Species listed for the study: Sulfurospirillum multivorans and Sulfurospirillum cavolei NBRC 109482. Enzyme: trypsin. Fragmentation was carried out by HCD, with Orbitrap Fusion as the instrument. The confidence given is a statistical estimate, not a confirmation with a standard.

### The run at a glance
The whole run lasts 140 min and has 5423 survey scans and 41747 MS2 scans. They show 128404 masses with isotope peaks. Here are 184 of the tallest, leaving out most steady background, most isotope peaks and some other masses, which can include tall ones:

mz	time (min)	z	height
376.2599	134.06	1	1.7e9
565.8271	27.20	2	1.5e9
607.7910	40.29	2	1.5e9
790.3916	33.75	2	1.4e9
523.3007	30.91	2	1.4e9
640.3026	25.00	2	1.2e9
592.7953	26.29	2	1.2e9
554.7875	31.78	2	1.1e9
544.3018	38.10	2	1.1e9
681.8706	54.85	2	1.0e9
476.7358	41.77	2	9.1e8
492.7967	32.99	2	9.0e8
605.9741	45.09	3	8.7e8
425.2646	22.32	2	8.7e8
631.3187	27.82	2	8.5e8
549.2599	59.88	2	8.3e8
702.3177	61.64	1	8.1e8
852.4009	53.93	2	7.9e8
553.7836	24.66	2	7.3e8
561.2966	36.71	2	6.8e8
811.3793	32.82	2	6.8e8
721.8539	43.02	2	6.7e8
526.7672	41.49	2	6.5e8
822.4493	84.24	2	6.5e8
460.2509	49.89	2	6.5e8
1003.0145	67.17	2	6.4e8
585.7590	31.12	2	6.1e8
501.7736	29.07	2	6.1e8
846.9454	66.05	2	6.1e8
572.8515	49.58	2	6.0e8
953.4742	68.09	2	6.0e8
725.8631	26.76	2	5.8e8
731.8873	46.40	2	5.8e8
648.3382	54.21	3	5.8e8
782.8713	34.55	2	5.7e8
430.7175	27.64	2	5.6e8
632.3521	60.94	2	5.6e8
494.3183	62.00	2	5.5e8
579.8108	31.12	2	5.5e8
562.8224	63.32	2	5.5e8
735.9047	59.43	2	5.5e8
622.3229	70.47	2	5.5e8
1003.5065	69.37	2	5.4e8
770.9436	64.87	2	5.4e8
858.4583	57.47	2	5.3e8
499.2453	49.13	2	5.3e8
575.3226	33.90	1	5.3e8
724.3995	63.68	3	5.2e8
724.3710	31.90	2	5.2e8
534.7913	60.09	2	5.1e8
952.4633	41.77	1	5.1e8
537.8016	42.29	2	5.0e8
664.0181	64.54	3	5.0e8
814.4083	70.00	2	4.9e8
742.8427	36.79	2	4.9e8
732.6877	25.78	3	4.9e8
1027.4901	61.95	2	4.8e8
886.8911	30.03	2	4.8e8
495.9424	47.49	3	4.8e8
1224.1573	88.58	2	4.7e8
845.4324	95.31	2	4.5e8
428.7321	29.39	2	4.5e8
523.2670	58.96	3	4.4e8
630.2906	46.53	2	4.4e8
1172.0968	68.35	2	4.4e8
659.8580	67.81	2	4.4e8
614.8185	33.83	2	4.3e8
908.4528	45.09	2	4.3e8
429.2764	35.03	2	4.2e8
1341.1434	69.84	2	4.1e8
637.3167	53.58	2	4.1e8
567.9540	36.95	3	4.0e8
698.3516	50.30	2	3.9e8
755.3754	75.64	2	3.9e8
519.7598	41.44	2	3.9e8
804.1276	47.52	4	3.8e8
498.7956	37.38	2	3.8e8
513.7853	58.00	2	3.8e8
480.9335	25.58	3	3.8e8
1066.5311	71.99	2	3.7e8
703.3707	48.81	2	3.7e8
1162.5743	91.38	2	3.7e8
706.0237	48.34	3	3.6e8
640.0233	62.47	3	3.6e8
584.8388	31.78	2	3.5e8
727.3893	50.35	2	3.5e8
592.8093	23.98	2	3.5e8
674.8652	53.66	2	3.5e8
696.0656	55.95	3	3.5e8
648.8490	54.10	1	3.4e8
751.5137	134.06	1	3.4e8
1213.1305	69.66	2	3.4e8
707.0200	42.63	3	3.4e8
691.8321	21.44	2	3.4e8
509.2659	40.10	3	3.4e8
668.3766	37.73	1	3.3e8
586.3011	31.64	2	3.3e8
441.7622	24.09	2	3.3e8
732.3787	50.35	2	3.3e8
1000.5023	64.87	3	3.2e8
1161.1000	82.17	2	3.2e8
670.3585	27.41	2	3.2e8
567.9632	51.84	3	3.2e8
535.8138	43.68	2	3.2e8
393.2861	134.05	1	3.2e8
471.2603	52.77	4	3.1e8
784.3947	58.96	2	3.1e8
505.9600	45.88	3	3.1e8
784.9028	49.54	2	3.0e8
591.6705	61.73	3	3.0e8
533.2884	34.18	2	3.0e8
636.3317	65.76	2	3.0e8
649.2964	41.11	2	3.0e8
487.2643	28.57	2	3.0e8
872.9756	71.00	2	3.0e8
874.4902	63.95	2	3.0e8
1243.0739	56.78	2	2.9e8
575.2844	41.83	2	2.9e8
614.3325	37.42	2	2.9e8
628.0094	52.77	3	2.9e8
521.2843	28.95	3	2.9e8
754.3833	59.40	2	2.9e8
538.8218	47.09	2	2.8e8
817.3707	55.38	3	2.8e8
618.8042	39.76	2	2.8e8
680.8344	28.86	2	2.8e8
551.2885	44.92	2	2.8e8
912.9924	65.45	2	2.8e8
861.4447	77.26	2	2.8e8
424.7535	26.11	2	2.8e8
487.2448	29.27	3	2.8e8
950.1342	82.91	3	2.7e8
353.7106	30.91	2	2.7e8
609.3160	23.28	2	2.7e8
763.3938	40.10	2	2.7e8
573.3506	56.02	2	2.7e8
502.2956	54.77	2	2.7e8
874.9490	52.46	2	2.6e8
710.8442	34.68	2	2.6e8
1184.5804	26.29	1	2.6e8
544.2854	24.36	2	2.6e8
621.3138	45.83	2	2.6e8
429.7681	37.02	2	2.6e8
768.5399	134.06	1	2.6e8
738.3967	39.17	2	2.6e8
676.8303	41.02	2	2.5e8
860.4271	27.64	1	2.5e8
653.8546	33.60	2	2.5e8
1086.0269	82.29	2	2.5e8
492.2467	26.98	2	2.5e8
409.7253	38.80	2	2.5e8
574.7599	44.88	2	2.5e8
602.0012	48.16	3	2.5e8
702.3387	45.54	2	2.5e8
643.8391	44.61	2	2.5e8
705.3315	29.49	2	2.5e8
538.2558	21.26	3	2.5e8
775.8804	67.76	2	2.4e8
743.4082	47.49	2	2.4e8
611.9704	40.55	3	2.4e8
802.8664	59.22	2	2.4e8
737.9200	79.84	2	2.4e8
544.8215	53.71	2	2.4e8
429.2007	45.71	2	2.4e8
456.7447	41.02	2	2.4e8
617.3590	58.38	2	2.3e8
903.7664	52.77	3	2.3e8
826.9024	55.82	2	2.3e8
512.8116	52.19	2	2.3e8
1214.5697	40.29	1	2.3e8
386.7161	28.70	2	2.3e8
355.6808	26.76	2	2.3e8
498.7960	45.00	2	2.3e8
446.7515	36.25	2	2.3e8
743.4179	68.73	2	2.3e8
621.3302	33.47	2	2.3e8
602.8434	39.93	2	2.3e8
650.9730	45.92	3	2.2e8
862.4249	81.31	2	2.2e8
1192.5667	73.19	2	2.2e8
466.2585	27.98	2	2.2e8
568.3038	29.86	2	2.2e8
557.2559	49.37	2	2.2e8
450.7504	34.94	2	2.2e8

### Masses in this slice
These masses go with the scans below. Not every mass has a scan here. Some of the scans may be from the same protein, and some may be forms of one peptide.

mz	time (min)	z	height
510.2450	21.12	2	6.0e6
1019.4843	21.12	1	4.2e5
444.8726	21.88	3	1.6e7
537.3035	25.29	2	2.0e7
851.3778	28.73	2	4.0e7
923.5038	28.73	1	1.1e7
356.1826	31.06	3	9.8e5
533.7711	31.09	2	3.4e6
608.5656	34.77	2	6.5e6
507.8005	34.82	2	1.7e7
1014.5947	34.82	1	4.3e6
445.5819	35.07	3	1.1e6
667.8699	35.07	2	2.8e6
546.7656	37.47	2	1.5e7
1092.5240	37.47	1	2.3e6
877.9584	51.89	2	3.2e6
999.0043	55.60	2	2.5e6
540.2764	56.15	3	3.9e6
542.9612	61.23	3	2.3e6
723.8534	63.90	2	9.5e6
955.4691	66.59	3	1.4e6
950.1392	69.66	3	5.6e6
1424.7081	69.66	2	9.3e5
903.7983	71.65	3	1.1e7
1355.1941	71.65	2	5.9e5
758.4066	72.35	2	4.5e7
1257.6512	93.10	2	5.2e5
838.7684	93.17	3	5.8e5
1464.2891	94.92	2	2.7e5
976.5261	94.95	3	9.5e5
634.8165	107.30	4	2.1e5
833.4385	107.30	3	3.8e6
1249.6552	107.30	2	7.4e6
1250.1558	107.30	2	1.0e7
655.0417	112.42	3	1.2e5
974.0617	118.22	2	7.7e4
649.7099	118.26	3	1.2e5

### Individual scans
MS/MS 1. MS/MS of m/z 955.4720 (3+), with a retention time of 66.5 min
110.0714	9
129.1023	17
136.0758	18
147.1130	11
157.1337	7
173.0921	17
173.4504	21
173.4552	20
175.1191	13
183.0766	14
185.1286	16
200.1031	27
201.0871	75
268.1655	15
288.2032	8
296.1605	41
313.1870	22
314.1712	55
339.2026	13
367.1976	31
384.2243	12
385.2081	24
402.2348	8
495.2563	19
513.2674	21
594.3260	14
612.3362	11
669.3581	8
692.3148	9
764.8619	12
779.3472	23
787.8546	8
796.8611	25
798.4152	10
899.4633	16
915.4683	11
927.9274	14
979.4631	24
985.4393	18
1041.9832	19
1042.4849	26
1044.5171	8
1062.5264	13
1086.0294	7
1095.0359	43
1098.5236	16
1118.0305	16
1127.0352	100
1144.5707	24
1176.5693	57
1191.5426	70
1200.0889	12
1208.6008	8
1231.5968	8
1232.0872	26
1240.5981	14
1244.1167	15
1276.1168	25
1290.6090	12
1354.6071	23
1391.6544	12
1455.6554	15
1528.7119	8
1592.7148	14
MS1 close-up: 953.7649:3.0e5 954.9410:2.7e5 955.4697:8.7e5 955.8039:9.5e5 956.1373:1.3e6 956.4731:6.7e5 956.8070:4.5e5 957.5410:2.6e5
Ion assignments: H immonium (110.0714), Y immonium (136.0758), int. AL-CO (157.1337), a2 (173.0921), y1 (175.1191), b2-H2O (183.0766), int. AL (185.1286), int. AQ (200.1031), b2 (201.0871), b3-H2O (296.1605), int. LAQ (313.1870), b3 (314.1712), b4-H2O (367.1976), int. ALAQ (384.2243), b4 (385.2081), b5-H2O (495.2563), b5 (513.2674), b6-H2O (594.3260), b6 (612.3362), b7 (669.3581), y6 (692.3148), y14-CH4SO^2+ (764.8619), y7 (779.3472), y14-H2O^2+ (787.8546), y14^2+ (796.8611), y9-CH4SO (915.4683), y16^2+ (927.9274), y9 (979.4631), y17^2+ (985.4393), y18^2+ (1041.9832), y18^2+ 13C (1042.4849), y20-CH4SO^2+ (1095.0359), y19^2+ (1098.5236), y20-H2O^2+ (1118.0305), y20^2+ (1127.0352), y21-CH4SO^2+ (1144.5707), y21^2+ (1176.5693), y11 (1191.5426), y22-CH4SO^2+ (1208.6008), y22-H2O^2+ (1231.5968), y22-NH3^2+ (1232.0872), y22^2+ (1240.5981), y23-CH4SO^2+ (1244.1167), y23^2+ (1276.1168), y12-CH4SO (1290.6090), y12 (1354.6071), y13-CH4SO (1391.6544), y13 (1455.6554), y14-CH4SO (1528.7119), y14 (1592.7148)
Interpretation: EALAQVGLIDYVHTYPDSLSGGM(+15.99)QQR (prob. 99%)
Protein: L-proline glycine betaine ABC transport system ATP-binding protein ProV (proV, A0AA86AJD5)

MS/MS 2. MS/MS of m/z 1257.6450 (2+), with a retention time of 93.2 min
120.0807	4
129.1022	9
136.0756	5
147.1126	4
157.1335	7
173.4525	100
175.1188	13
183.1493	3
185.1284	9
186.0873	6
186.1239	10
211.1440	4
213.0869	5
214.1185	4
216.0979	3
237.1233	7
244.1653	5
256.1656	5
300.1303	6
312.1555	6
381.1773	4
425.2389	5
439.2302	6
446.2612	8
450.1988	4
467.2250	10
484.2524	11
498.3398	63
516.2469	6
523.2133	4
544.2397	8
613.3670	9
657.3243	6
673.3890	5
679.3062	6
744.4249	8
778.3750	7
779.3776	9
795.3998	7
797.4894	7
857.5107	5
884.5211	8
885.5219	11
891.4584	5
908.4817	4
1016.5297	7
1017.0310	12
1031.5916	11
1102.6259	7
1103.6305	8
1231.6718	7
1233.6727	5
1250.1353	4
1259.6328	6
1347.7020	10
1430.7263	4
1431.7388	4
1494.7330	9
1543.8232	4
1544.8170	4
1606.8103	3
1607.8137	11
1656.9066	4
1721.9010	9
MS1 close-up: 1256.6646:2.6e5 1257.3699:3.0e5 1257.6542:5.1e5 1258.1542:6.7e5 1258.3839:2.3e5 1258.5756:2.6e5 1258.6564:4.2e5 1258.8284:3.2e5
Ion assignments: F immonium (120.0807), a2 (157.1335), y1 (175.1188), b2 (185.1284), b3 (256.1656), int. ANN (300.1303), int. PDV (312.1555), int. PDVL (425.2389), b5-NH3 (467.2250), b5 (484.2524), y4 (498.3398), y5 (613.3670), b7-NH3 (679.3062), b8-NH3 (778.3750), b8 (795.3998), y7 (797.4894), y8 (884.5211), b9-NH3 (891.4584), b9 (908.4817), y9 (1031.5916), y10 (1102.6259), y10 13C (1103.6305), y11 (1231.6718), y14 (1606.8103)
Interpretation: ALANNPDVLLM(+15.99)DEAFSALDPLIR (prob. 99%)
Protein: L-proline glycine betaine ABC transport system ATP-binding protein ProV (proV, A0AA86AJD5)

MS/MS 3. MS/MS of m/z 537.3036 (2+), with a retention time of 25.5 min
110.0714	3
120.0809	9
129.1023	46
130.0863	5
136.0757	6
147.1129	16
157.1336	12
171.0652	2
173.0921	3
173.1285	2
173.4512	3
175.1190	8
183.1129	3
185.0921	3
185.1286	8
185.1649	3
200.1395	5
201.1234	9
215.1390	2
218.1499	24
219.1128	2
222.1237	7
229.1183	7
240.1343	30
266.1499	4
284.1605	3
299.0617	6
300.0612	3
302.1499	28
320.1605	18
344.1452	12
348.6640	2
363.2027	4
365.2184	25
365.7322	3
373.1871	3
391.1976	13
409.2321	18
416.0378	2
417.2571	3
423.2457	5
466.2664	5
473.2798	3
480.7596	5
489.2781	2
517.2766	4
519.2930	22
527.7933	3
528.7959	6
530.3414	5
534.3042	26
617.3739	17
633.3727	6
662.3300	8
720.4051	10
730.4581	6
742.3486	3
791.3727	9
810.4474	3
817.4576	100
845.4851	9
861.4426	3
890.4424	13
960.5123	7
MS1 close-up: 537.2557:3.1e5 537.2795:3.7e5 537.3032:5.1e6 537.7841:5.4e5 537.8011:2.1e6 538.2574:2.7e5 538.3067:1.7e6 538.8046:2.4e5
Ion assignments: y1-H2O (129.1023), y1-NH3 (130.0863), y1 (147.1129), a2 (201.1234), b2 (229.1183), b3 (344.1452), y6^2+ (365.7322), y3 (417.2571), y7^2+ (423.2457), y8^2+ (480.7596), y4 (530.3414), y5 (617.3739), y6 (730.4581), y7 (845.4851), y8 (960.5123)
Interpretation: LDDLSLNRK (prob. 99%)
Protein: CopG family transcriptional regulator (SMUL_1154, A0AA86DZF6)

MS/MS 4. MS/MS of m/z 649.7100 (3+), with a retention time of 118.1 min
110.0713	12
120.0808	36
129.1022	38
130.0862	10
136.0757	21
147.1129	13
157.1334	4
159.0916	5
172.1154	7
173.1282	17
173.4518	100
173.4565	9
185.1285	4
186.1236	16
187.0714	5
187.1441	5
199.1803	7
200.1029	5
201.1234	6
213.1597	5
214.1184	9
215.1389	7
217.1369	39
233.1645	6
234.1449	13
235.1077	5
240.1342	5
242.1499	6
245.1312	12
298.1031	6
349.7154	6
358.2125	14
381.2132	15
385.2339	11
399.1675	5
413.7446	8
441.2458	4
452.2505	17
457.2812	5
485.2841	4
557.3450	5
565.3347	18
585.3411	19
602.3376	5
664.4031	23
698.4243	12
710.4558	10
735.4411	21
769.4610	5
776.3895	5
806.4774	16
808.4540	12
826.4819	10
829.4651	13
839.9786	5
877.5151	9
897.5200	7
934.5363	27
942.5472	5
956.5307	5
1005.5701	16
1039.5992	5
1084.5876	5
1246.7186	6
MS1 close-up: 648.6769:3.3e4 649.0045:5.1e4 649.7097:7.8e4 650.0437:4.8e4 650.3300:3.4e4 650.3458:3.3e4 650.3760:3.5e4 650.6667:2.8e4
Ion assignments: F immonium (120.0808), y1-H2O (129.1022), y1-NH3 (130.0862), y1 (147.1129), int. AGA (200.1029), int. AAA (214.1184), a2 (217.1369), y2 (234.1449), int. GAL (242.1499), b2 (245.1312), int. LPF (358.2125), y3 (381.2132), y4 (452.2505), int. PFIV (457.2812), y5 (565.3347), int. PFIVGA (585.3411), b5 (602.3376), y6 (664.4031), y7 (735.4411), y8 (806.4774), b8 (829.4651), y9 (877.5151), y10 (934.5363), b9 (942.5472), y11 (1005.5701), y14 (1246.7186)
Interpretation: MLPFIVGALAGAAAVIAFSK (prob. 99%)
Protein: YtxH-like protein (SMUL_2751, A0AA86E0I8)

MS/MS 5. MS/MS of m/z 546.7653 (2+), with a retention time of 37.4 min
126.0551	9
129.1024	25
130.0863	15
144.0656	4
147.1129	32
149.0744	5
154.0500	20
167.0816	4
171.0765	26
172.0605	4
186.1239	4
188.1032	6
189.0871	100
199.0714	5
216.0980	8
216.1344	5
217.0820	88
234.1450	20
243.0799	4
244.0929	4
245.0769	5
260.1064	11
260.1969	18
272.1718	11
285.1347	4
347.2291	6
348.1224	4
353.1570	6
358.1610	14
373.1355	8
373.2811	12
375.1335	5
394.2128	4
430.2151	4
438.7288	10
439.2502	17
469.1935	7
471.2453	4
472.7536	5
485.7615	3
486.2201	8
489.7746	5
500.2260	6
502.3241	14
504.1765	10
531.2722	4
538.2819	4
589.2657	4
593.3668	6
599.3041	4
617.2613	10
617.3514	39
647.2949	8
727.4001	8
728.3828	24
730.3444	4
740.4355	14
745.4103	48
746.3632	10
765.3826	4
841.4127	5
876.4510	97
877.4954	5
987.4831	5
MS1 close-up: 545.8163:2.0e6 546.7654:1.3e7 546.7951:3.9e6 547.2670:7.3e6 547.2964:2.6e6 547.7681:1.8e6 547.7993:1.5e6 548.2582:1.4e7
Ion assignments: y1-H2O (129.1024), y1-NH3 (130.0863), y1 (147.1129), a2 (189.0871), b2-H2O (199.0714), int. QD-CO (216.0980), b2 (217.0820), int. QD (244.0929), int. DE (245.0769), int. MQ (260.1064), y2 (260.1969), b3 (348.1224), int. DEL (358.1610), int. QDE (373.1355), y3 (373.2811), int. MQD (375.1335), y7-NH3^2+ (430.2151), y7^2+ (438.7288), int. DELL (471.2453), int. QDEL (486.2201), y4 (502.3241), int. EMQD (504.1765), y5 (617.3514), y6-H2O (727.4001), y6-NH3 (728.3828), y6 (745.4103), y7 (876.4510), y8-H2O (987.4831)
Interpretation: SEMQDELLK (prob. 99%)
Protein: L-proline glycine betaine ABC transport system ATP-binding protein ProV (proV, A0AA86AJD5)

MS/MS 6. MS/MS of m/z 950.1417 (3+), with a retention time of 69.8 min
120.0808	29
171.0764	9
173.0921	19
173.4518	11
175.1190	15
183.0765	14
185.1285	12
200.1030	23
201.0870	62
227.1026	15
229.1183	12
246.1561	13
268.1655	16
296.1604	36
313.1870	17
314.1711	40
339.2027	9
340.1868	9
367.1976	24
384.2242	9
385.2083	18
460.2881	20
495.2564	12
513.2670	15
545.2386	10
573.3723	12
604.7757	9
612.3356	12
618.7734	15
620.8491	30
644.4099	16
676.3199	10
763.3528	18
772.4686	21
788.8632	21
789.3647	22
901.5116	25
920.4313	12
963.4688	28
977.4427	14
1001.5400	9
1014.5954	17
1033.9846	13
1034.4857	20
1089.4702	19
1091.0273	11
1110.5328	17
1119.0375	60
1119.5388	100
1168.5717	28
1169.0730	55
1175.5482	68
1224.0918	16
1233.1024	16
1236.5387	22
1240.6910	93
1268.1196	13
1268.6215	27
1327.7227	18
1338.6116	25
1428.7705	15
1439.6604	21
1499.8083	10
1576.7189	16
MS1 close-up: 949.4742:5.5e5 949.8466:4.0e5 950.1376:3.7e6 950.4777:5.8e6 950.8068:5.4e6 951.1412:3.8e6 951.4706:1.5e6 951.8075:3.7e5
Against scan 1, this peptide measures about 15.99 Da lighter. Recurring here: that scan's b2, b3, b4, b5, b6 and y1. Shifted by that mass: that scan's y6 to 676.3199, y7 to 763.3528, y9 to 963.4688, y11 to 1175.5482, y12 to 1338.6116.
Ion assignments: a2 (173.0921), y1 (175.1190), b2-H2O (183.0765), int. AL (185.1285), int. AQ (200.1030), b2 (201.0870), int. ID (229.1183), b3-H2O (296.1604), int. LAQ (313.1870), b3 (314.1711), b4-H2O (367.1976), int. ALAQ (384.2242), b4 (385.2083), b5-H2O (495.2564), b5 (513.2670), b6 (612.3356), y6 (676.3199), y7 (763.3528), y14^2+ (788.8632), y14^2+ 13C (789.3647), y9 (963.4688), y17^2+ (977.4427), y18^2+ (1033.9846), y18^2+ 13C (1034.4857), y20-NH3^2+ (1110.5328), y20^2+ (1119.0375), y20^2+ 13C (1119.5388), y21^2+ (1168.5717), y21^2+ 13C (1169.0730), y11 (1175.5482), y22-NH3^2+ (1224.0918), y23^2+ (1268.1196), y23^2+ 13C (1268.6215), y12 (1338.6116), y13 (1439.6604), y14 (1576.7189)
Interpretation: EALAQVGLIDYVHTYPDSLSGGMQQR (prob. 99%)
Protein: L-proline glycine betaine ABC transport system ATP-binding protein ProV (proV, A0AA86AJD5)

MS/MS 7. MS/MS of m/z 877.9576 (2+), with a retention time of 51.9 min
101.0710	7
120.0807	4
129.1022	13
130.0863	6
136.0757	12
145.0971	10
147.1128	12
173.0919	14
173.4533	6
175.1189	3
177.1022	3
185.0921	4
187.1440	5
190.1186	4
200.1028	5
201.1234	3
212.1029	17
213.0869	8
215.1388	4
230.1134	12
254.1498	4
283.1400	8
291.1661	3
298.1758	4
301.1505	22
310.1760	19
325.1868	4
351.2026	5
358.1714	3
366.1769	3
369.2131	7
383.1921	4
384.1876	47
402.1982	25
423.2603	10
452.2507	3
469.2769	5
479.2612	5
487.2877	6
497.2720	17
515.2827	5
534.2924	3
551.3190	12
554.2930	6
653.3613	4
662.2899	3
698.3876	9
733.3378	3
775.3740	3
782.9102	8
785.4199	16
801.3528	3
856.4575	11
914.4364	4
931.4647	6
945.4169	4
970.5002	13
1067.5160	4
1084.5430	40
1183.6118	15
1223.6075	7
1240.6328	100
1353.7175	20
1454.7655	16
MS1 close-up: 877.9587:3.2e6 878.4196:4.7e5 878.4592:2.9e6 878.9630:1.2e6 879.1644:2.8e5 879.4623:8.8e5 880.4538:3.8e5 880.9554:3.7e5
Ion assignments: Q immonium (101.0710), F immonium (120.0807), y1-H2O (129.1022), y1-NH3 (130.0863), Y immonium (136.0757), a2 (145.0971), y1 (147.1128), b2 (173.0919), int. TI-CO (187.1440), int. AQ (200.1028), int. QT-H2O (212.1029), int. TI (215.1388), int. QT (230.1134), b3-H2O (283.1400), b3 (301.1505), y2 (310.1760), b4-H2O (384.1876), b4 (402.1982), y3 (423.2603), a5 (487.2877), b5-H2O (497.2720), b5 (515.2827), y4-NH3 (534.2924), y4 (551.3190), b6-H2O (554.2930), b7-H2O (653.3613), y5 (698.3876), y14-H2O^2+ (782.9102), b8 (785.4199), y7 (856.4575), b10 (970.5002), y9-NH3 (1067.5160), y9 (1084.5430), y10 (1183.6118), y11-NH3 (1223.6075), y11 (1240.6328), y12 (1353.7175), y13 (1454.7655)
Interpretation: TAQTIGVNNASFQIYK (prob. 99%)
Protein: L-proline glycine betaine ABC transport system ATP-binding protein ProV (proV, A0AA86AJD5)

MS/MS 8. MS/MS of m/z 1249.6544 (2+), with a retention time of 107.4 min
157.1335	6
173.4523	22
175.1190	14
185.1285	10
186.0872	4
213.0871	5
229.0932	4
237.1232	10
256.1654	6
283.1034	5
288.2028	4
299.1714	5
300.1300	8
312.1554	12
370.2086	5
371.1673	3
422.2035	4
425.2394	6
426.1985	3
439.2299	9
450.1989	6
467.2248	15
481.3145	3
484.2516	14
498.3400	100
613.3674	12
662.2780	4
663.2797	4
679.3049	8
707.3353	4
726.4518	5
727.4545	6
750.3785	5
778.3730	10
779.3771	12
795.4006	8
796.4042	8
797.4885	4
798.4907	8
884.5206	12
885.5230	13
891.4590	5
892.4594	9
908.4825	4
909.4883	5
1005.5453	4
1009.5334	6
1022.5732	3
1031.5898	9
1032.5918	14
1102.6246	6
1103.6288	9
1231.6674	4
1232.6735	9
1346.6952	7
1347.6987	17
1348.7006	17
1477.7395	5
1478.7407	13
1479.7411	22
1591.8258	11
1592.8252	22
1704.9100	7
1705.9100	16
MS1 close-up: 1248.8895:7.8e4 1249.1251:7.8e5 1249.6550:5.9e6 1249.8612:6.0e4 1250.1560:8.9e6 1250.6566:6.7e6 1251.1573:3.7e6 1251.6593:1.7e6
Compared with scan 2, the neutral mass is about 15.98 Da lighter. Recurring here: scan 2's y1, y4, y5, y7, y8, y9, y10 and y11.
Ion assignments: a2 (157.1335), y1 (175.1190), b2 (185.1285), int. AN (186.0872), int. PD (213.0871), int. NN (229.0932), b3 (256.1654), y2 (288.2028), int. LAN (299.1714), int. ANN (300.1300), int. PDV (312.1554), b4 (370.2086), int. PDVL (425.2394), int. NPDV (426.1985), b5-NH3 (467.2248), y4-NH3 (481.3145), b5 (484.2516), y4 (498.3400), y5 (613.3674), b7-NH3 (679.3049), y6 (726.4518), b8-NH3 (778.3730), b8 (795.4006), y7 (797.4885), y8 (884.5206), y8 13C (885.5230), b9-NH3 (891.4590), b9 (908.4825), y9 (1031.5898), y10 (1102.6246), y11 (1231.6674), y12 (1346.6952), y13 (1477.7395)
Interpretation: ALANNPDVLLMDEAFSALDPLIR (prob. 99%)
Protein: L-proline glycine betaine ABC transport system ATP-binding protein ProV (proV, A0AA86AJD5)

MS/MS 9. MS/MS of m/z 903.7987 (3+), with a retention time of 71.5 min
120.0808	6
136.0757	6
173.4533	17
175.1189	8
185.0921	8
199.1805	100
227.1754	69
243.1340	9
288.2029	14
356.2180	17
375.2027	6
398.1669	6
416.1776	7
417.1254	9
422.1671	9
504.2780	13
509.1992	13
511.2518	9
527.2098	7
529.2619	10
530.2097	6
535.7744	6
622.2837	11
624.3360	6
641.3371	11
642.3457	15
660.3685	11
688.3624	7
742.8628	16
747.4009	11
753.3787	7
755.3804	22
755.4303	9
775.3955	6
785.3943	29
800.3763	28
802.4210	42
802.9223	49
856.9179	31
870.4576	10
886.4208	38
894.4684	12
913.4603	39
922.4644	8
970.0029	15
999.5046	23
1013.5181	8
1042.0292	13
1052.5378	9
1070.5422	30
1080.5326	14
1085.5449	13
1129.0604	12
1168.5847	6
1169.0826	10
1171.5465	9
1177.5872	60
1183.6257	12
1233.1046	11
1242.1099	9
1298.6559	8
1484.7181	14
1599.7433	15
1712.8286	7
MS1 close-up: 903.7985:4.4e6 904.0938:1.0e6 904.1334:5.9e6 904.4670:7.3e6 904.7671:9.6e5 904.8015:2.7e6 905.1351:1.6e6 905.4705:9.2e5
Ion assignments: y1 (175.1189), int. PS (185.0921), a2 (199.1805), b2 (227.1754), int. IE (243.1340), y2 (288.2029), b3 (356.2180), int. PSSGS (416.1776), int. DGED (417.1254), y4 (504.2780), int. PSSGSI (529.2619), y9^2+ (535.7744), y5 (641.3371), y13^2+ (742.8628), b8-H2O (753.3787), y6 (755.3804), y22^3+ (785.3943), y14^2+ (800.3763), y15^2+ (856.9179), y7 (886.4208), y16^2+ (913.4603), y17^2+ (970.0029), y8 (999.5046), y18^2+ (1013.5181), y19^2+ (1042.0292), y9-H2O (1052.5378), y9 (1070.5422), y20^2+ (1085.5449), y21^2+ (1129.0604), y22-H2O^2+ (1168.5847), y22-NH3^2+ (1169.0826), y22^2+ (1177.5872), y10 (1183.6257), y23-H2O^2+ (1233.1046), y23^2+ (1242.1099), y11 (1298.6559), y13 (1484.7181), y14 (1599.7433), y15 (1712.8286)
Interpretation: LIEPSSGSILIDGEDIAIMNHSELR (prob. 99%)
Protein: L-proline glycine betaine ABC transport system ATP-binding protein ProV (proV, A0AA86AJD5)

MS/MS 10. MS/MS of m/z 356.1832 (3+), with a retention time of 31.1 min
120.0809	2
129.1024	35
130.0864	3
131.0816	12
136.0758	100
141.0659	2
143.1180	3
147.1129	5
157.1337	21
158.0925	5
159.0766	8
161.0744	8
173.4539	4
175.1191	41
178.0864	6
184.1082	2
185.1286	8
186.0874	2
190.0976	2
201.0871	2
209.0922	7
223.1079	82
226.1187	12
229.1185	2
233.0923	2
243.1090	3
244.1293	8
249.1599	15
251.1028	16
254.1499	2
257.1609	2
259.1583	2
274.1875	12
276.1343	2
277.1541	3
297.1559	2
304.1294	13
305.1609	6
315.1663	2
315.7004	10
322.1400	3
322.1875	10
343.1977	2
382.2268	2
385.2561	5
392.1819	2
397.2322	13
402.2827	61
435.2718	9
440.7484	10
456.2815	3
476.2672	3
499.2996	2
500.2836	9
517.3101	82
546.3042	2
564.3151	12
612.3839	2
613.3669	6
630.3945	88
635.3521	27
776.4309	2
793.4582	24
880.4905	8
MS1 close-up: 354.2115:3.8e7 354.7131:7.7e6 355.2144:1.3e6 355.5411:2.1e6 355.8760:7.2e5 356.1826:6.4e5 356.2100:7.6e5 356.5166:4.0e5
Ion assignments: F immonium (120.0809), y1-NH3 (158.0925), a2 (161.0744), y1 (175.1191), y2-NH3 (305.1609), y2 (322.1875), y6^2+ (382.2268), y3 (435.2718), y4-H2O (546.3042), y4 (564.3151), y5 (635.3521)
Interpretation: GMDKAEIFR (prob. 90%)
Protein: L-proline glycine betaine ABC transport system ATP-binding protein ProV (proV, A0AA86AJD5)

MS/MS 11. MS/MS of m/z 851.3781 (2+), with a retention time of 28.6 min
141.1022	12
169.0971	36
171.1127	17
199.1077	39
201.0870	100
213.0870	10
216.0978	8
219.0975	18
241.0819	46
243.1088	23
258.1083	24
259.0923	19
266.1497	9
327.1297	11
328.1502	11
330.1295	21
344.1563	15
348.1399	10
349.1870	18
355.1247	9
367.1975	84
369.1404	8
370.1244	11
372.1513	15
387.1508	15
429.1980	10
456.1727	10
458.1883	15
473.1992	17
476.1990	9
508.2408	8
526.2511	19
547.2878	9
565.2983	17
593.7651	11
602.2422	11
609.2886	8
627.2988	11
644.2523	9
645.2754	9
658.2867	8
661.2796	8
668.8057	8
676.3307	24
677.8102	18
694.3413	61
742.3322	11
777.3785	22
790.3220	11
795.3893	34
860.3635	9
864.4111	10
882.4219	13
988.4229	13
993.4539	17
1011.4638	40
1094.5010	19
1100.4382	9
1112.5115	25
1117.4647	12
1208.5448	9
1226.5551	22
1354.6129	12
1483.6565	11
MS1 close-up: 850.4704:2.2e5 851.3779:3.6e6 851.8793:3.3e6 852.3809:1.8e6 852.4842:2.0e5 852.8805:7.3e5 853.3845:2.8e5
Ion assignments: nothing assigned
Interpretation: unknown

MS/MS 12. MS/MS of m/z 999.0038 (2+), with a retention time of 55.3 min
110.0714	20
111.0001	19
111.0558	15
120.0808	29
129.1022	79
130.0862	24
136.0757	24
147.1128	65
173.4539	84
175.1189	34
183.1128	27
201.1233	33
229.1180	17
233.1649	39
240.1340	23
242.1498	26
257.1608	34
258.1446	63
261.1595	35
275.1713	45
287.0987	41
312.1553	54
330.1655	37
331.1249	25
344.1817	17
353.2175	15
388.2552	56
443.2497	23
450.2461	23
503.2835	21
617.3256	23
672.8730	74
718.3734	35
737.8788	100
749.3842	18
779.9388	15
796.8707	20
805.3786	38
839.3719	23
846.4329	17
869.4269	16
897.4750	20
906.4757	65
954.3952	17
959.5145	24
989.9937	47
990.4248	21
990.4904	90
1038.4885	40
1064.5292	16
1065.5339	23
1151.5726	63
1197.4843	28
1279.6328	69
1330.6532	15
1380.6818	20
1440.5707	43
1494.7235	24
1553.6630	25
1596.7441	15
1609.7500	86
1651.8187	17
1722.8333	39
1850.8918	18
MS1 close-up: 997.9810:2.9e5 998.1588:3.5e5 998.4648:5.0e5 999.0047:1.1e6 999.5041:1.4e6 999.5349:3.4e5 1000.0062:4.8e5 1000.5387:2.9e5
Ion assignments: F immonium (120.0808), y1-H2O (129.1022), y1-NH3 (130.0862), y1 (147.1128), int. DL-CO (201.1233), int. DL (229.1180), a2 (233.1649), int. LQ (242.1498), y2-H2O (257.1608), y2-NH3 (258.1446), b2 (261.1595), y2 (275.1713), int. TND (331.1249), y3 (388.2552), y4 (503.2835), y5 (617.3256), y6 (718.3734), y12^2+ (737.8788), b13-NH3^2+ (796.8707), b13^2+ (805.3786), y7 (846.4329), y8 (959.5145), precursor-H2O^2+ (989.9937), precursor-NH3^2+ (990.4904), b8 (1038.4885), b9 (1151.5726), b10 (1279.6328), b11 (1380.6818), b12 (1494.7235), b13 (1609.7500), b14 (1722.8333), b15 (1850.8918)
Interpretation: LFFDTREELQTNDLQK (prob. 99%)
Protein: HAD family hydrolase (SMUL_2557, A0AA86ANU2)

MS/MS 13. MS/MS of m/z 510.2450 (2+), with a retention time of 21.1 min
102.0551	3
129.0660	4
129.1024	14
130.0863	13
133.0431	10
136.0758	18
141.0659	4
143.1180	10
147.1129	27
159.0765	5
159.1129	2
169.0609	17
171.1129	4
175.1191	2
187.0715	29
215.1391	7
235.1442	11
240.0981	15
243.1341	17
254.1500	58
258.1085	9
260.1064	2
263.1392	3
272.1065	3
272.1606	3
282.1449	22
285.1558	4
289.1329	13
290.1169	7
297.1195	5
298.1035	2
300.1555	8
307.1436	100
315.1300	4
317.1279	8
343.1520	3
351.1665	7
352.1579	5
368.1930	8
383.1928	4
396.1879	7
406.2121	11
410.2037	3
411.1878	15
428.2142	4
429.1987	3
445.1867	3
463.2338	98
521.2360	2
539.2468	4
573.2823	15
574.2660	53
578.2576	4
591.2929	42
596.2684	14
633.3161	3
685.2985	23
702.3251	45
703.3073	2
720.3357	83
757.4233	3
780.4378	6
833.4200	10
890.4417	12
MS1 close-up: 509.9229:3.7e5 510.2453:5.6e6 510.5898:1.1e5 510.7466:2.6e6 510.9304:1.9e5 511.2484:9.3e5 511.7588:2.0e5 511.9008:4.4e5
Ion assignments: a1 (102.0551), y1-H2O (129.1024), y1-NH3 (130.0863), C(cam) immonium (133.0431), int. GI-CO (143.1180), y1 (147.1129), a2 (159.0765), b2-H2O (169.0609), int. GI (171.1129), b2 (187.0715), int. IE-CO (215.1391), int. EQ-H2O (240.0981), int. IE (243.1341), int. EQ (258.1085), int. VC(+57.02) (260.1064), a3 (272.1606), b3-H2O (282.1449), int. QGV (285.1558), y2-H2O (289.1329), y2-NH3 (290.1169), int. EQG-H2O (297.1195), b3 (300.1555), y2 (307.1436), int. EQG (315.1300), int. GVC(+57.02) (317.1279), y6-NH3^2+ (352.1579), y3 (406.2121), b4-H2O (411.1878), int. GIEQ (428.2142), b4 (429.1987), int. QGVC(+57.02) (445.1867), y4 (463.2338), b5-H2O (539.2468), y5-NH3 (574.2660), y5 (591.2929), b6-H2O (596.2684), y6-H2O (702.3251), y6-NH3 (703.3073), y6 (720.3357), y7 (833.4200), y8 (890.4417)
Interpretation: EGIEQGVC(+57.02)K (prob. 99%)
Protein: YtxH-like protein (SMUL_2751, A0AA86E0I8)

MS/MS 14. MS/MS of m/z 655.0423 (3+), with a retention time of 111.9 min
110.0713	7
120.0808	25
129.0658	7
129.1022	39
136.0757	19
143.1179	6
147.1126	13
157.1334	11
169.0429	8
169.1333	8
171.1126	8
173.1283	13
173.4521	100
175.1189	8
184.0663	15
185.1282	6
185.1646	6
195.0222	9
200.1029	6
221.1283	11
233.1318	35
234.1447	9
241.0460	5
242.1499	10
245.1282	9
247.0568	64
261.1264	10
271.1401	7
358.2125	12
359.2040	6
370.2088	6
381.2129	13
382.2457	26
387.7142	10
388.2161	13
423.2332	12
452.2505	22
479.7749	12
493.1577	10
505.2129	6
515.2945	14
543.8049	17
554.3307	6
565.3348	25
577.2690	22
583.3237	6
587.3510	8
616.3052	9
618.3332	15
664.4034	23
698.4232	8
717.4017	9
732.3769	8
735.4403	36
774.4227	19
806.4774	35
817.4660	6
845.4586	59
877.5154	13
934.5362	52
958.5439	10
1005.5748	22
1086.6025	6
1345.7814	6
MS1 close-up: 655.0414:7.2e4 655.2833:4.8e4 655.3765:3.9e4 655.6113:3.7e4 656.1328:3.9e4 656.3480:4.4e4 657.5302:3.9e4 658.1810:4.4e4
Relative to scan 4, the neutral mass is about 16.00 Da heavier. Shared peaks include that scan's y4, y5, y6, y7, y8, y9, y10 and y11. Shifted by that mass: that scan's b2 to 261.1264, b5 to 618.3332, b8 to 845.4586, b9 to 958.5439.
Ion assignments: F immonium (120.0808), int. GA (129.0658), y1-H2O (129.1022), int. AV-CO (143.1179), y1 (147.1126), int. AL-CO (157.1334), int. AV (171.1126), int. AL (185.1282), int. AGA (200.1029), a2 (233.1318), y2 (234.1447), int. GAL (242.1499), int. PF (245.1282), b2 (261.1264), int. AGAA (271.1401), int. LPF (358.2125), y3 (381.2129), y4 (452.2505), b5-CH4SO (554.3307), y5 (565.3348), b5 (618.3332), y6 (664.4034), b6 (717.4017), y7 (735.4403), b7 (774.4227), y8 (806.4774), a8 (817.4660), b8 (845.4586), y9 (877.5154), y10 (934.5362), b9 (958.5439), y11 (1005.5748), b11 (1086.6025), y15 (1345.7814)
Interpretation: M(+15.99)LPFIVGALAGAAAVIAFSK (prob. 99%)
Protein: YtxH-like protein (SMUL_2751, A0AA86E0I8)

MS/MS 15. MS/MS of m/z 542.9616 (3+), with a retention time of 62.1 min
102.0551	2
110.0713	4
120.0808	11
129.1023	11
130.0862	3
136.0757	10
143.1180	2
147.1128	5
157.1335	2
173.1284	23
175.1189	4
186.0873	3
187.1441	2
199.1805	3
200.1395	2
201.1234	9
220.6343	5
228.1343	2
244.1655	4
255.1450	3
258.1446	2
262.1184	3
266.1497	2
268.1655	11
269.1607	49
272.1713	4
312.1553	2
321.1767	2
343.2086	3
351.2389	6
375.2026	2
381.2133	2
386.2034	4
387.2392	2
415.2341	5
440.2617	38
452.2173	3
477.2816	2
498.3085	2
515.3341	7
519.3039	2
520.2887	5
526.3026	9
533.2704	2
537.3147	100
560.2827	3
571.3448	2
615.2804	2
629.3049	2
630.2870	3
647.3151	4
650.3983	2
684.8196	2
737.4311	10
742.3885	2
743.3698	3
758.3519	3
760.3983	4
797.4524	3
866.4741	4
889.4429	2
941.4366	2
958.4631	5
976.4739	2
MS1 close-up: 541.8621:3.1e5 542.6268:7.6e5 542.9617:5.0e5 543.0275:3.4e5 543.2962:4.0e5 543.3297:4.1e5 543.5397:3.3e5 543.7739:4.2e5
Ion assignments: nothing assigned
Interpretation: unassigned
Some peaks fit a peptide that may have been co-isolated: SLGQFNLESIPPAPR (3+), giving y1 (175.1189), b2 (201.1234), b3 (258.1446), y2 (272.1713), y3 (343.2086), b4 (386.2034), y4 (440.2617), b5 (533.2704), y5 (537.3147), b6 (647.3151), y6 (650.3983), y7 (737.4311), b7 (760.3983), y8 (866.4741), b8 (889.4429), b9 (976.4739)

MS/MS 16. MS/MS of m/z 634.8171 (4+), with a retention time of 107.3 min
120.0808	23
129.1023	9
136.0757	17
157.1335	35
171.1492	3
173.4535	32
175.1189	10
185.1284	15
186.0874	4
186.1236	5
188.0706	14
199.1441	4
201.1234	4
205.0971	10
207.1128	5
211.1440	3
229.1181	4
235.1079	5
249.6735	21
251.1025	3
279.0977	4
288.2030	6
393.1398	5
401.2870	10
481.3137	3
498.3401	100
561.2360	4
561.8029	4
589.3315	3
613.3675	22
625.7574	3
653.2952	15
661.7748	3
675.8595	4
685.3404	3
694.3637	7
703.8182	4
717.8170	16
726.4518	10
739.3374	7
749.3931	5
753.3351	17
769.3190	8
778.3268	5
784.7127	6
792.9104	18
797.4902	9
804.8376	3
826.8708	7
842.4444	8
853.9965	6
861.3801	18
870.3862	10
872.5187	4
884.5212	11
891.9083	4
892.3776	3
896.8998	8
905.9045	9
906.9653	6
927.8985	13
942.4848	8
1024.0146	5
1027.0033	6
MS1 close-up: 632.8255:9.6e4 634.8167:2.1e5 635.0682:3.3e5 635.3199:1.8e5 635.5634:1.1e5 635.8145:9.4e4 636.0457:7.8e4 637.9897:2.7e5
Ion assignments: F immonium (120.0808), a2 (157.1335), y1 (175.1189), b2 (185.1284), int. AN (186.0874), int. LD-CO (201.1234), int. FS-CO (207.1128), int. PL (211.1440), int. LD (229.1181), int. FS (235.1079), y4^2+ (249.6735), y2 (288.2030), y3 (401.2870), y4-NH3 (481.3137), y4 (498.3401), y5 (613.3675), y6 (726.4518), y7 (797.4902), y8 (884.5212), y18^2+ (1027.0033)
Interpretation: ALANNPDVLLMDEAFSALDPLIR with a calcium ion in place of two protons (+37.947 Da) (unlocalised) (prob. 40%)
Protein: L-proline glycine betaine ABC transport system ATP-binding protein ProV (proV, A0AA86AJD5), if the peptide is right

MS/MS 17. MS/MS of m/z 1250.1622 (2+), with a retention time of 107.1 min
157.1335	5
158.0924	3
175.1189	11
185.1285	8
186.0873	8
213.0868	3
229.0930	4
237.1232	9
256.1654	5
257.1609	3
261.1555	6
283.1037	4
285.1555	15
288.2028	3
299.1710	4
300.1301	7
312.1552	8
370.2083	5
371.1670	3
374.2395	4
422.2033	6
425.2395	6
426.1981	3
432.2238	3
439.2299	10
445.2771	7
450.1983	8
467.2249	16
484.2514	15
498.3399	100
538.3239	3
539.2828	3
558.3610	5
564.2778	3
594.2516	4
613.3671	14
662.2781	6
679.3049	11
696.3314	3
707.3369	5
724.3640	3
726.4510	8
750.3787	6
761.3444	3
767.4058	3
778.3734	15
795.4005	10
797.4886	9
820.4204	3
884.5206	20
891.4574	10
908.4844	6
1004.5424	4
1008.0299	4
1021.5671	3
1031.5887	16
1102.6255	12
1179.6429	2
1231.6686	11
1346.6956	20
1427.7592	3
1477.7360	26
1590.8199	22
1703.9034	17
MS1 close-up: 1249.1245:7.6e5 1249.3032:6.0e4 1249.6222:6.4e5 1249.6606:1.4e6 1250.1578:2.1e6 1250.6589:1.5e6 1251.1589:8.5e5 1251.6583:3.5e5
Ion assignments: a2 (157.1335), y1-NH3 (158.0924), y1 (175.1189), b2 (185.1285), int. AN (186.0873), int. PD (213.0868), int. NN (229.0930), b3 (256.1654), y2 (288.2028), int. LAN (299.1710), int. ANN (300.1301), int. PDV (312.1552), b4 (370.2083), int. PDVL (425.2395), int. NPDV (426.1981), b5-NH3 (467.2249), b5 (484.2514), y4 (498.3399), int. PDVLL (538.3239), b6-NH3 (564.2778), y5 (613.3671), b7-NH3 (679.3049), b7 (696.3314), y6 (726.4510), a8 (767.4058), b8-NH3 (778.3734), b8 (795.4005), y7 (797.4886), y8 (884.5206), b9-NH3 (891.4574), b9 (908.4844), b10-NH3 (1004.5424), y18^2+ (1008.0299), b10 (1021.5671), y9 (1031.5887), y10 (1102.6255), y11 (1231.6686), y12 (1346.6956), y13 (1477.7360), y14 (1590.8199), y15 (1703.9034)
Interpretation: ALANNPDVLLMDEAFSALDPLIR with an M+1 precursor (prob. 90%)
Protein: L-proline glycine betaine ABC transport system ATP-binding protein ProV (proV, A0AA86AJD5)

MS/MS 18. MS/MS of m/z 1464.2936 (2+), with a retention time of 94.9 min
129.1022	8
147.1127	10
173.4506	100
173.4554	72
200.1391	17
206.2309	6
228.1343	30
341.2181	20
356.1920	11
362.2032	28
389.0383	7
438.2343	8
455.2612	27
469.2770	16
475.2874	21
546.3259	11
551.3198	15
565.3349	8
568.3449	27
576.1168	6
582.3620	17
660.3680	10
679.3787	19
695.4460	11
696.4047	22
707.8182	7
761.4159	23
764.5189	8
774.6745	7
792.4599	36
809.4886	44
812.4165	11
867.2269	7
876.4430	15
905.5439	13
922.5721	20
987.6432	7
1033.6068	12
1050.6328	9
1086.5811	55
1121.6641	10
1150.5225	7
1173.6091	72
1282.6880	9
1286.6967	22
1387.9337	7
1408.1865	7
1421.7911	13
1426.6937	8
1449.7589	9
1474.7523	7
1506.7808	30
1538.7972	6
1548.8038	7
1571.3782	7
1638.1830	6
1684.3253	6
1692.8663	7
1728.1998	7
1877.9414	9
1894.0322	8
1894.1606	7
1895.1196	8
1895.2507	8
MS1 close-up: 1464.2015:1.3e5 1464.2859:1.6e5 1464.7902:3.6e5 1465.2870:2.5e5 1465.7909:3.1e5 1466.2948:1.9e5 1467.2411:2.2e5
Ion assignments: y1-H2O (129.1022), y1 (147.1127), a2 (200.1391), b2 (228.1343), b3 (341.2181), int. NLQ (356.1920), y3 (362.2032), b4-NH3 (438.2343), b4 (455.2612), int. LNLQ (469.2770), y4 (475.2874), y5 (546.3259), b5-NH3 (551.3198), b5 (568.3449), y6 (660.3680), b6-NH3 (679.3787), b6 (696.4047), y7 (761.4159), b7-NH3 (792.4599), b7 (809.4886), y8 (876.4430), b8-NH3 (905.5439), b8 (922.5721), b9-NH3 (1033.6068), b9 (1050.6328), y10 (1086.5811), b10 (1121.6641), y11 (1173.6091), y12 (1286.6967), b12 (1421.7911), y13 (1449.7589), y14 (1506.7808), y15 (1692.8663), y17 (1877.9414)
Interpretation: NILNLQLLQANWGYISPLDTNALSQK (prob. 99%)
Protein: HAD family hydrolase (SMUL_2557, A0AA86ANU2)

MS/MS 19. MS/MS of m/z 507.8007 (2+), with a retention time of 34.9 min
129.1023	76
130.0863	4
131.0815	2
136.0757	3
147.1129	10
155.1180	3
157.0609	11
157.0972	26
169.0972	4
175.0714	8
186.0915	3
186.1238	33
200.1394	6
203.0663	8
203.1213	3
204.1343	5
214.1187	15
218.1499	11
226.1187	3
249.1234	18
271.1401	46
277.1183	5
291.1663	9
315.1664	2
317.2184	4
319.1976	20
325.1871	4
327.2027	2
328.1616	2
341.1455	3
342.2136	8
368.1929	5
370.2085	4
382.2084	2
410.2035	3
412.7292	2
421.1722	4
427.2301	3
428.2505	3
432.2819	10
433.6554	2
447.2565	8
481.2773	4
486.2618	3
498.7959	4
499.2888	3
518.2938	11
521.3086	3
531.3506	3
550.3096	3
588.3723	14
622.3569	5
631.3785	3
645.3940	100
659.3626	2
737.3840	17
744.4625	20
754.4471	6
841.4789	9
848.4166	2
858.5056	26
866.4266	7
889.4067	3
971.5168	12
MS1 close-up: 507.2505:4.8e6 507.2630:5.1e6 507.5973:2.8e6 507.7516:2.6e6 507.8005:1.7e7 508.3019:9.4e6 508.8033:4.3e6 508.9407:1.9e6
Ion assignments: a2 (129.1023), y1-NH3 (130.0863), y1 (147.1129), b2 (157.0972), int. VN-CO (186.1238), y2-H2O (200.1394), int. VN (214.1187), y2 (218.1499), b3 (271.1401), y3 (319.1976), int. GGVI (327.2027), int. NVGG (328.1616), a4 (342.2136), b4 (370.2085), b5-NH3 (410.2035), b5 (427.2301), y4 (432.2819), precursor-H2O^2+ (498.7959), precursor-NH3^2+ (499.2888), y5 (531.3506), y6 (588.3723), y7 (645.3940), y8 (744.4625), y9-NH3 (841.4789), y9 (858.5056)
Interpretation: GVNVGGVITAK (prob. 99%)
Protein: L-proline glycine betaine ABC transport system ATP-binding protein ProV (proV, A0AA86AJD5)

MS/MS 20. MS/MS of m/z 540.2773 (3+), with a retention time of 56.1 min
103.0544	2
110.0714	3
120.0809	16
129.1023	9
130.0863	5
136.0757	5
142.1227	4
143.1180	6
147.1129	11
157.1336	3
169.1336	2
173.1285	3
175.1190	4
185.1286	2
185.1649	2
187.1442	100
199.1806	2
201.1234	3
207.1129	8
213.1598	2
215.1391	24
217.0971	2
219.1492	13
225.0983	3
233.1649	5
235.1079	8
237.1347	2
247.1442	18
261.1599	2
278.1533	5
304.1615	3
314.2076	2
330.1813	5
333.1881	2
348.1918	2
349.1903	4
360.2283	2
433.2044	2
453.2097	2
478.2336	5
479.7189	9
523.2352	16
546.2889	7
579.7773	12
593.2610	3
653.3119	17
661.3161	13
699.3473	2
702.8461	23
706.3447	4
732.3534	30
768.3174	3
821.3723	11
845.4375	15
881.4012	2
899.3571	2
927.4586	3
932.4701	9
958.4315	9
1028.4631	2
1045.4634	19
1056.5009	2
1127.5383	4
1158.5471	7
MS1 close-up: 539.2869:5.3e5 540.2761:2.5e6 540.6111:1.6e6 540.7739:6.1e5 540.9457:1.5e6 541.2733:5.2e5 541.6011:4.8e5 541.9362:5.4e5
Ion assignments: H immonium (110.0714), F immonium (120.0809), y1-H2O (129.1023), y1-NH3 (130.0863), y1 (147.1129), int. IS-CO (173.1285), int. IV-CO (185.1649), a2 (187.1442), int. IS (201.1234), int. IV (213.1598), b2 (215.1391), int. VF-CO (219.1492), int. SH (225.0983), int. FI-CO (233.1649), int. VF (247.1442), int. FI (261.1599), y2 (278.1533), b3 (314.2076), int. FIS-H2O (330.1813), int. FIS (348.1918), y3 (349.1903), int. IVF (360.2283), int. ISHD (453.2097), y4 (478.2336), y8^2+ (479.7189), y9^2+ (523.2352), y10^2+ (579.7773), y5 (593.2610), y11^2+ (653.3119), y12^2+ (702.8461), y6 (706.3447), y7 (821.3723), y8 (958.4315), y9 (1045.4634), y10 (1158.5471)
Interpretation: TIVFISHDLDEAMK (prob. 99%)
Protein: L-proline glycine betaine ABC transport system ATP-binding protein ProV (proV, A0AA86AJD5)

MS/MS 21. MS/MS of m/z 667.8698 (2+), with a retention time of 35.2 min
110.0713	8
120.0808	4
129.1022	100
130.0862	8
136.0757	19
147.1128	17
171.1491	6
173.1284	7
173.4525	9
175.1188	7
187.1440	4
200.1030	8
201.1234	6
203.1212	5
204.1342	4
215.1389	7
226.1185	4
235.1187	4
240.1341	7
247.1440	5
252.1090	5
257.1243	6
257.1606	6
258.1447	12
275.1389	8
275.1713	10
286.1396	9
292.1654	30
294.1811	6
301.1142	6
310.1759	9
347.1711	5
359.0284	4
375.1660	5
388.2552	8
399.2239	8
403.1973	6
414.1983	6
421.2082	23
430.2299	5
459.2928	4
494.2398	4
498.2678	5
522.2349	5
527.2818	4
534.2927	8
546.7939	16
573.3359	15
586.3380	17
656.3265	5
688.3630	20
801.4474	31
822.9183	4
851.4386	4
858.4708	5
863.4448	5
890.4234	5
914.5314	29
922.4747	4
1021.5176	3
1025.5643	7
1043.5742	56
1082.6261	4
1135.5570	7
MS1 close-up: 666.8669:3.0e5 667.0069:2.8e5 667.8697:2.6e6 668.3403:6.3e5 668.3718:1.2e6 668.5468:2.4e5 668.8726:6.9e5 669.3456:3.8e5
Ion assignments: y1-H2O (129.1022), y1-NH3 (130.0862), Y immonium (136.0757), y1 (147.1128), y2-H2O (257.1606), y2-NH3 (258.1447), b2-NH3 (275.1389), y2 (275.1713), b2 (292.1654), int. DNA (301.1142), y3 (388.2552), b3-H2O (403.1973), int. IDNA (414.1983), b3 (421.2082), y4 (459.2928), b4 (534.2927), y5 (573.3359), y10^2+ (586.3380), y6 (688.3630), y7 (801.4474), y8 (914.5314), y9-H2O (1025.5643), y9 (1043.5742)
Interpretation: YKEIIDNALQK (prob. 99%)
Protein: HAD family hydrolase (SMUL_2557, A0AA86ANU2)

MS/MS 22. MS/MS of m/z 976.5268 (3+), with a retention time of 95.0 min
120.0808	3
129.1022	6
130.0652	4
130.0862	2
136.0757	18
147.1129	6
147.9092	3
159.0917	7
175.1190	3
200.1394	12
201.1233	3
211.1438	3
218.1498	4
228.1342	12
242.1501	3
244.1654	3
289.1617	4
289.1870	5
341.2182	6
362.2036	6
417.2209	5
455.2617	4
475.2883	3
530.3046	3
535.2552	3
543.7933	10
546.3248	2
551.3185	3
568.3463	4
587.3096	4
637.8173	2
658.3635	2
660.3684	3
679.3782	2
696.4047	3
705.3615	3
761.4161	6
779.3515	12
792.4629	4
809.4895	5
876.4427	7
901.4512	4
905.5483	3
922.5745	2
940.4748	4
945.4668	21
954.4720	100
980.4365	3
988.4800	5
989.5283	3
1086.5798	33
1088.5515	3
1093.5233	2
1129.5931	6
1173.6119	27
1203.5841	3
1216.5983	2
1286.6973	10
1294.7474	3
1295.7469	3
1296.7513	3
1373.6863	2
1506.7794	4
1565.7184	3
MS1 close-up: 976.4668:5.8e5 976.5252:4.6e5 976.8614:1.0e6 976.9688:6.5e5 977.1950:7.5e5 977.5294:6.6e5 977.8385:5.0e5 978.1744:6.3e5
Same neutral mass as scan 18, in a different charge state and at about the same time. Shared peaks include that scan's y5, y6, y7, y8, y10, y11, y12 and y14.
Ion assignments: y1-H2O (129.1022), y1-NH3 (130.0862), Y immonium (136.0757), y1 (147.1129), W immonium (159.0917), a2 (200.1394), int. IS (201.1233), int. PL (211.1438), b2 (228.1342), int. LQ (242.1501), b3 (341.2182), y3 (362.2036), b4 (455.2617), y4 (475.2883), y10^2+ (543.7933), y5 (546.3248), b5-NH3 (551.3185), b5 (568.3463), y11^2+ (587.3096), y6 (660.3684), b6-NH3 (679.3782), b6 (696.4047), y7 (761.4161), b7-NH3 (792.4629), b7 (809.4895), y8 (876.4427), b8-NH3 (905.5483), b8 (922.5745), y9 (989.5283), y10 (1086.5798), y11 (1173.6119), y12 (1286.6973), y14 (1506.7794)
Interpretation: NILNLQLLQANWGYISPLDTNALSQK (prob. 99%)
Protein: HAD family hydrolase (SMUL_2557, A0AA86ANU2)

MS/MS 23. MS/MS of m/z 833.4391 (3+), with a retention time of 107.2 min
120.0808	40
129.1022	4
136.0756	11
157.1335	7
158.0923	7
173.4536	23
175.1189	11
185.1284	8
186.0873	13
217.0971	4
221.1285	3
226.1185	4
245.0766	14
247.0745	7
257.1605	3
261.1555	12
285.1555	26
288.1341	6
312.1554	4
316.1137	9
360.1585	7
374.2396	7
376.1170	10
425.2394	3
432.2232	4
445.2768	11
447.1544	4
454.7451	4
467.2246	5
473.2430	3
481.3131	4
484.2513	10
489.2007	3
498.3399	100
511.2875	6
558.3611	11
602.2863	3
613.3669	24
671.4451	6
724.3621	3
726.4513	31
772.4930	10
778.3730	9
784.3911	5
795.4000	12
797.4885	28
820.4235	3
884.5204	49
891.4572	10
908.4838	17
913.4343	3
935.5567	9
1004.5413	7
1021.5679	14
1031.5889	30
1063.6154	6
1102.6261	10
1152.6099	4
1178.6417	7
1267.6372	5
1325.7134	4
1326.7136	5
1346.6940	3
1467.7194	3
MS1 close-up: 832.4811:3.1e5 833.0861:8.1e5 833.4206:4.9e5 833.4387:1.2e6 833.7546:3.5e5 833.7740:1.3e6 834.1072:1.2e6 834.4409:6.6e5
Same neutral mass as scan 8, in a different charge state and at about the same time. Shared peaks include scan 8's y4, y5, y6, y7, y8, y9, y10 and y12.
Ion assignments: F immonium (120.0808), a2 (157.1335), y1-NH3 (158.0923), y1 (175.1189), b2 (185.1284), int. DE (245.0766), int. MD (247.0745), int. PDV (312.1554), int. DEA (316.1137), int. LMD (360.1585), int. MDE (376.1170), int. PDVL (425.2394), int. MDEA (447.1544), b5-NH3 (467.2246), int. LLMD (473.2430), y4-NH3 (481.3131), b5 (484.2513), int. LMDE (489.2007), y4 (498.3399), y5 (613.3669), y6 (726.4513), b8-NH3 (778.3730), b8 (795.4000), y7 (797.4885), y8 (884.5204), b9-NH3 (891.4572), b9 (908.4838), b10-NH3 (1004.5413), b10 (1021.5679), y9 (1031.5889), y10 (1102.6261), b11 (1152.6099), b12 (1267.6372), y12 (1346.6940), b14 (1467.7194)
Interpretation: ALANNPDVLLMDEAFSALDPLIR (prob. 99%)
Protein: L-proline glycine betaine ABC transport system ATP-binding protein ProV (proV, A0AA86AJD5)
Looks chimeric with: NAVFYGASNFTFDGAYTILAINK (3+), giving b2 (186.0873), y2 (261.1555), b3 (285.1555), y3 (374.2396), b4 (432.2232), y4 (445.2768), y5 (558.3611), y6 (671.4451), y7 (772.4930), y8 (935.5567), y10 (1063.6154), y11 (1178.6417), y12 (1325.7134)

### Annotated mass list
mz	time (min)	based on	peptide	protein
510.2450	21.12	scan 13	EGIEQGVC(+57.02)K	YtxH-like protein (A0AA86E0I8)
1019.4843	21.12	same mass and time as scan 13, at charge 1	EGIEQGVC(+57.02)K	YtxH-like protein (A0AA86E0I8)
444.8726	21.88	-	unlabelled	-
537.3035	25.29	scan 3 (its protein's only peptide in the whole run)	LDDLSLNRK	CopG family transcriptional regulator (A0AA86DZF6) (rests on one peptide)
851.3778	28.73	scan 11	unlabelled	-
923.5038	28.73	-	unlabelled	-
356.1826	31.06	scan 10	GMDKAEIFR	proV
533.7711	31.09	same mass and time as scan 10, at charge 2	GMDKAEIFR	proV
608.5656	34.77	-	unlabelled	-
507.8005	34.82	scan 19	GVNVGGVITAK	proV
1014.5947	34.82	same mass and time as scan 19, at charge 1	GVNVGGVITAK	proV
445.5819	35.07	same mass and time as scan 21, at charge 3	YKEIIDNALQK	HAD family hydrolase (A0AA86ANU2)
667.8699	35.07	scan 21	YKEIIDNALQK	HAD family hydrolase (A0AA86ANU2)
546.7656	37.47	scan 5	SEMQDELLK	proV
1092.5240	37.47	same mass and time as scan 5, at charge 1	SEMQDELLK	proV
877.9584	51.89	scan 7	TAQTIGVNNASFQIYK	proV
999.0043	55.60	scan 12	LFFDTREELQTNDLQK	HAD family hydrolase (A0AA86ANU2)
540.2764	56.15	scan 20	TIVFISHDLDEAMK	proV
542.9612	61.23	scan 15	unlabelled	-
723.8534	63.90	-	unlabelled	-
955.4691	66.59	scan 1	EALAQVGLIDYVHTYPDSLSGGM(+15.99)QQR	proV
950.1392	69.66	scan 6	EALAQVGLIDYVHTYPDSLSGGMQQR	proV
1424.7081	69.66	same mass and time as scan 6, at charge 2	EALAQVGLIDYVHTYPDSLSGGMQQR	proV
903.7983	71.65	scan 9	LIEPSSGSILIDGEDIAIMNHSELR	proV
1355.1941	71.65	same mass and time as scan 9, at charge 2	LIEPSSGSILIDGEDIAIMNHSELR	proV
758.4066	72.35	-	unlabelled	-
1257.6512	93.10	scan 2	ALANNPDVLLM(+15.99)DEAFSALDPLIR	proV
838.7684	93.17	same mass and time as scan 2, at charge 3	ALANNPDVLLM(+15.99)DEAFSALDPLIR	proV
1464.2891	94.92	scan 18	NILNLQLLQANWGYISPLDTNALSQK	HAD family hydrolase (A0AA86ANU2)
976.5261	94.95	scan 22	NILNLQLLQANWGYISPLDTNALSQK	HAD family hydrolase (A0AA86ANU2)
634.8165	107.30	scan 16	ALANNPDVLLMDEAFSALDPLIR with a calcium ion in place of two protons (+37.947 Da); the site is not settled (only a guess)	proV, if the peptide is right
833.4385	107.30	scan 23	ALANNPDVLLMDEAFSALDPLIR	proV
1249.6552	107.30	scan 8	ALANNPDVLLMDEAFSALDPLIR	proV
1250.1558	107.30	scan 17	ALANNPDVLLMDEAFSALDPLIR with an M+1 precursor	proV
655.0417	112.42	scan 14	M(+15.99)LPFIVGALAGAAAVIAFSK	YtxH-like protein (A0AA86E0I8)
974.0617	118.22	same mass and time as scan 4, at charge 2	MLPFIVGALAGAAAVIAFSK	YtxH-like protein (A0AA86E0I8)
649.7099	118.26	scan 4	MLPFIVGALAGAAAVIAFSK	YtxH-like protein (A0AA86E0I8)

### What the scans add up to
- Scans 1, 2, 5, 6, 7, 8, 9, 10, 17, 19, 20 and 23: 8 peptides of L-proline glycine betaine ABC transport system ATP-binding protein ProV (proV, A0AA86AJD5). These scans cover residues 29-37, 39-54, 78-102, 148-173, 179-210, 218-231 and 268-278 of its 400 residues. Scan 16 may belong here too.
- Scans 4, 13 and 14: 2 peptides of YtxH-like protein (SMUL_2751, A0AA86E0I8). These scans cover residues 1-20 and 26-34 of its 68 residues.
- Scans 12, 18, 21 and 22: 3 peptides of HAD family hydrolase (SMUL_2557, A0AA86ANU2). These scans cover residues 54-64, 72-87 and 182-207 of its 218 residues.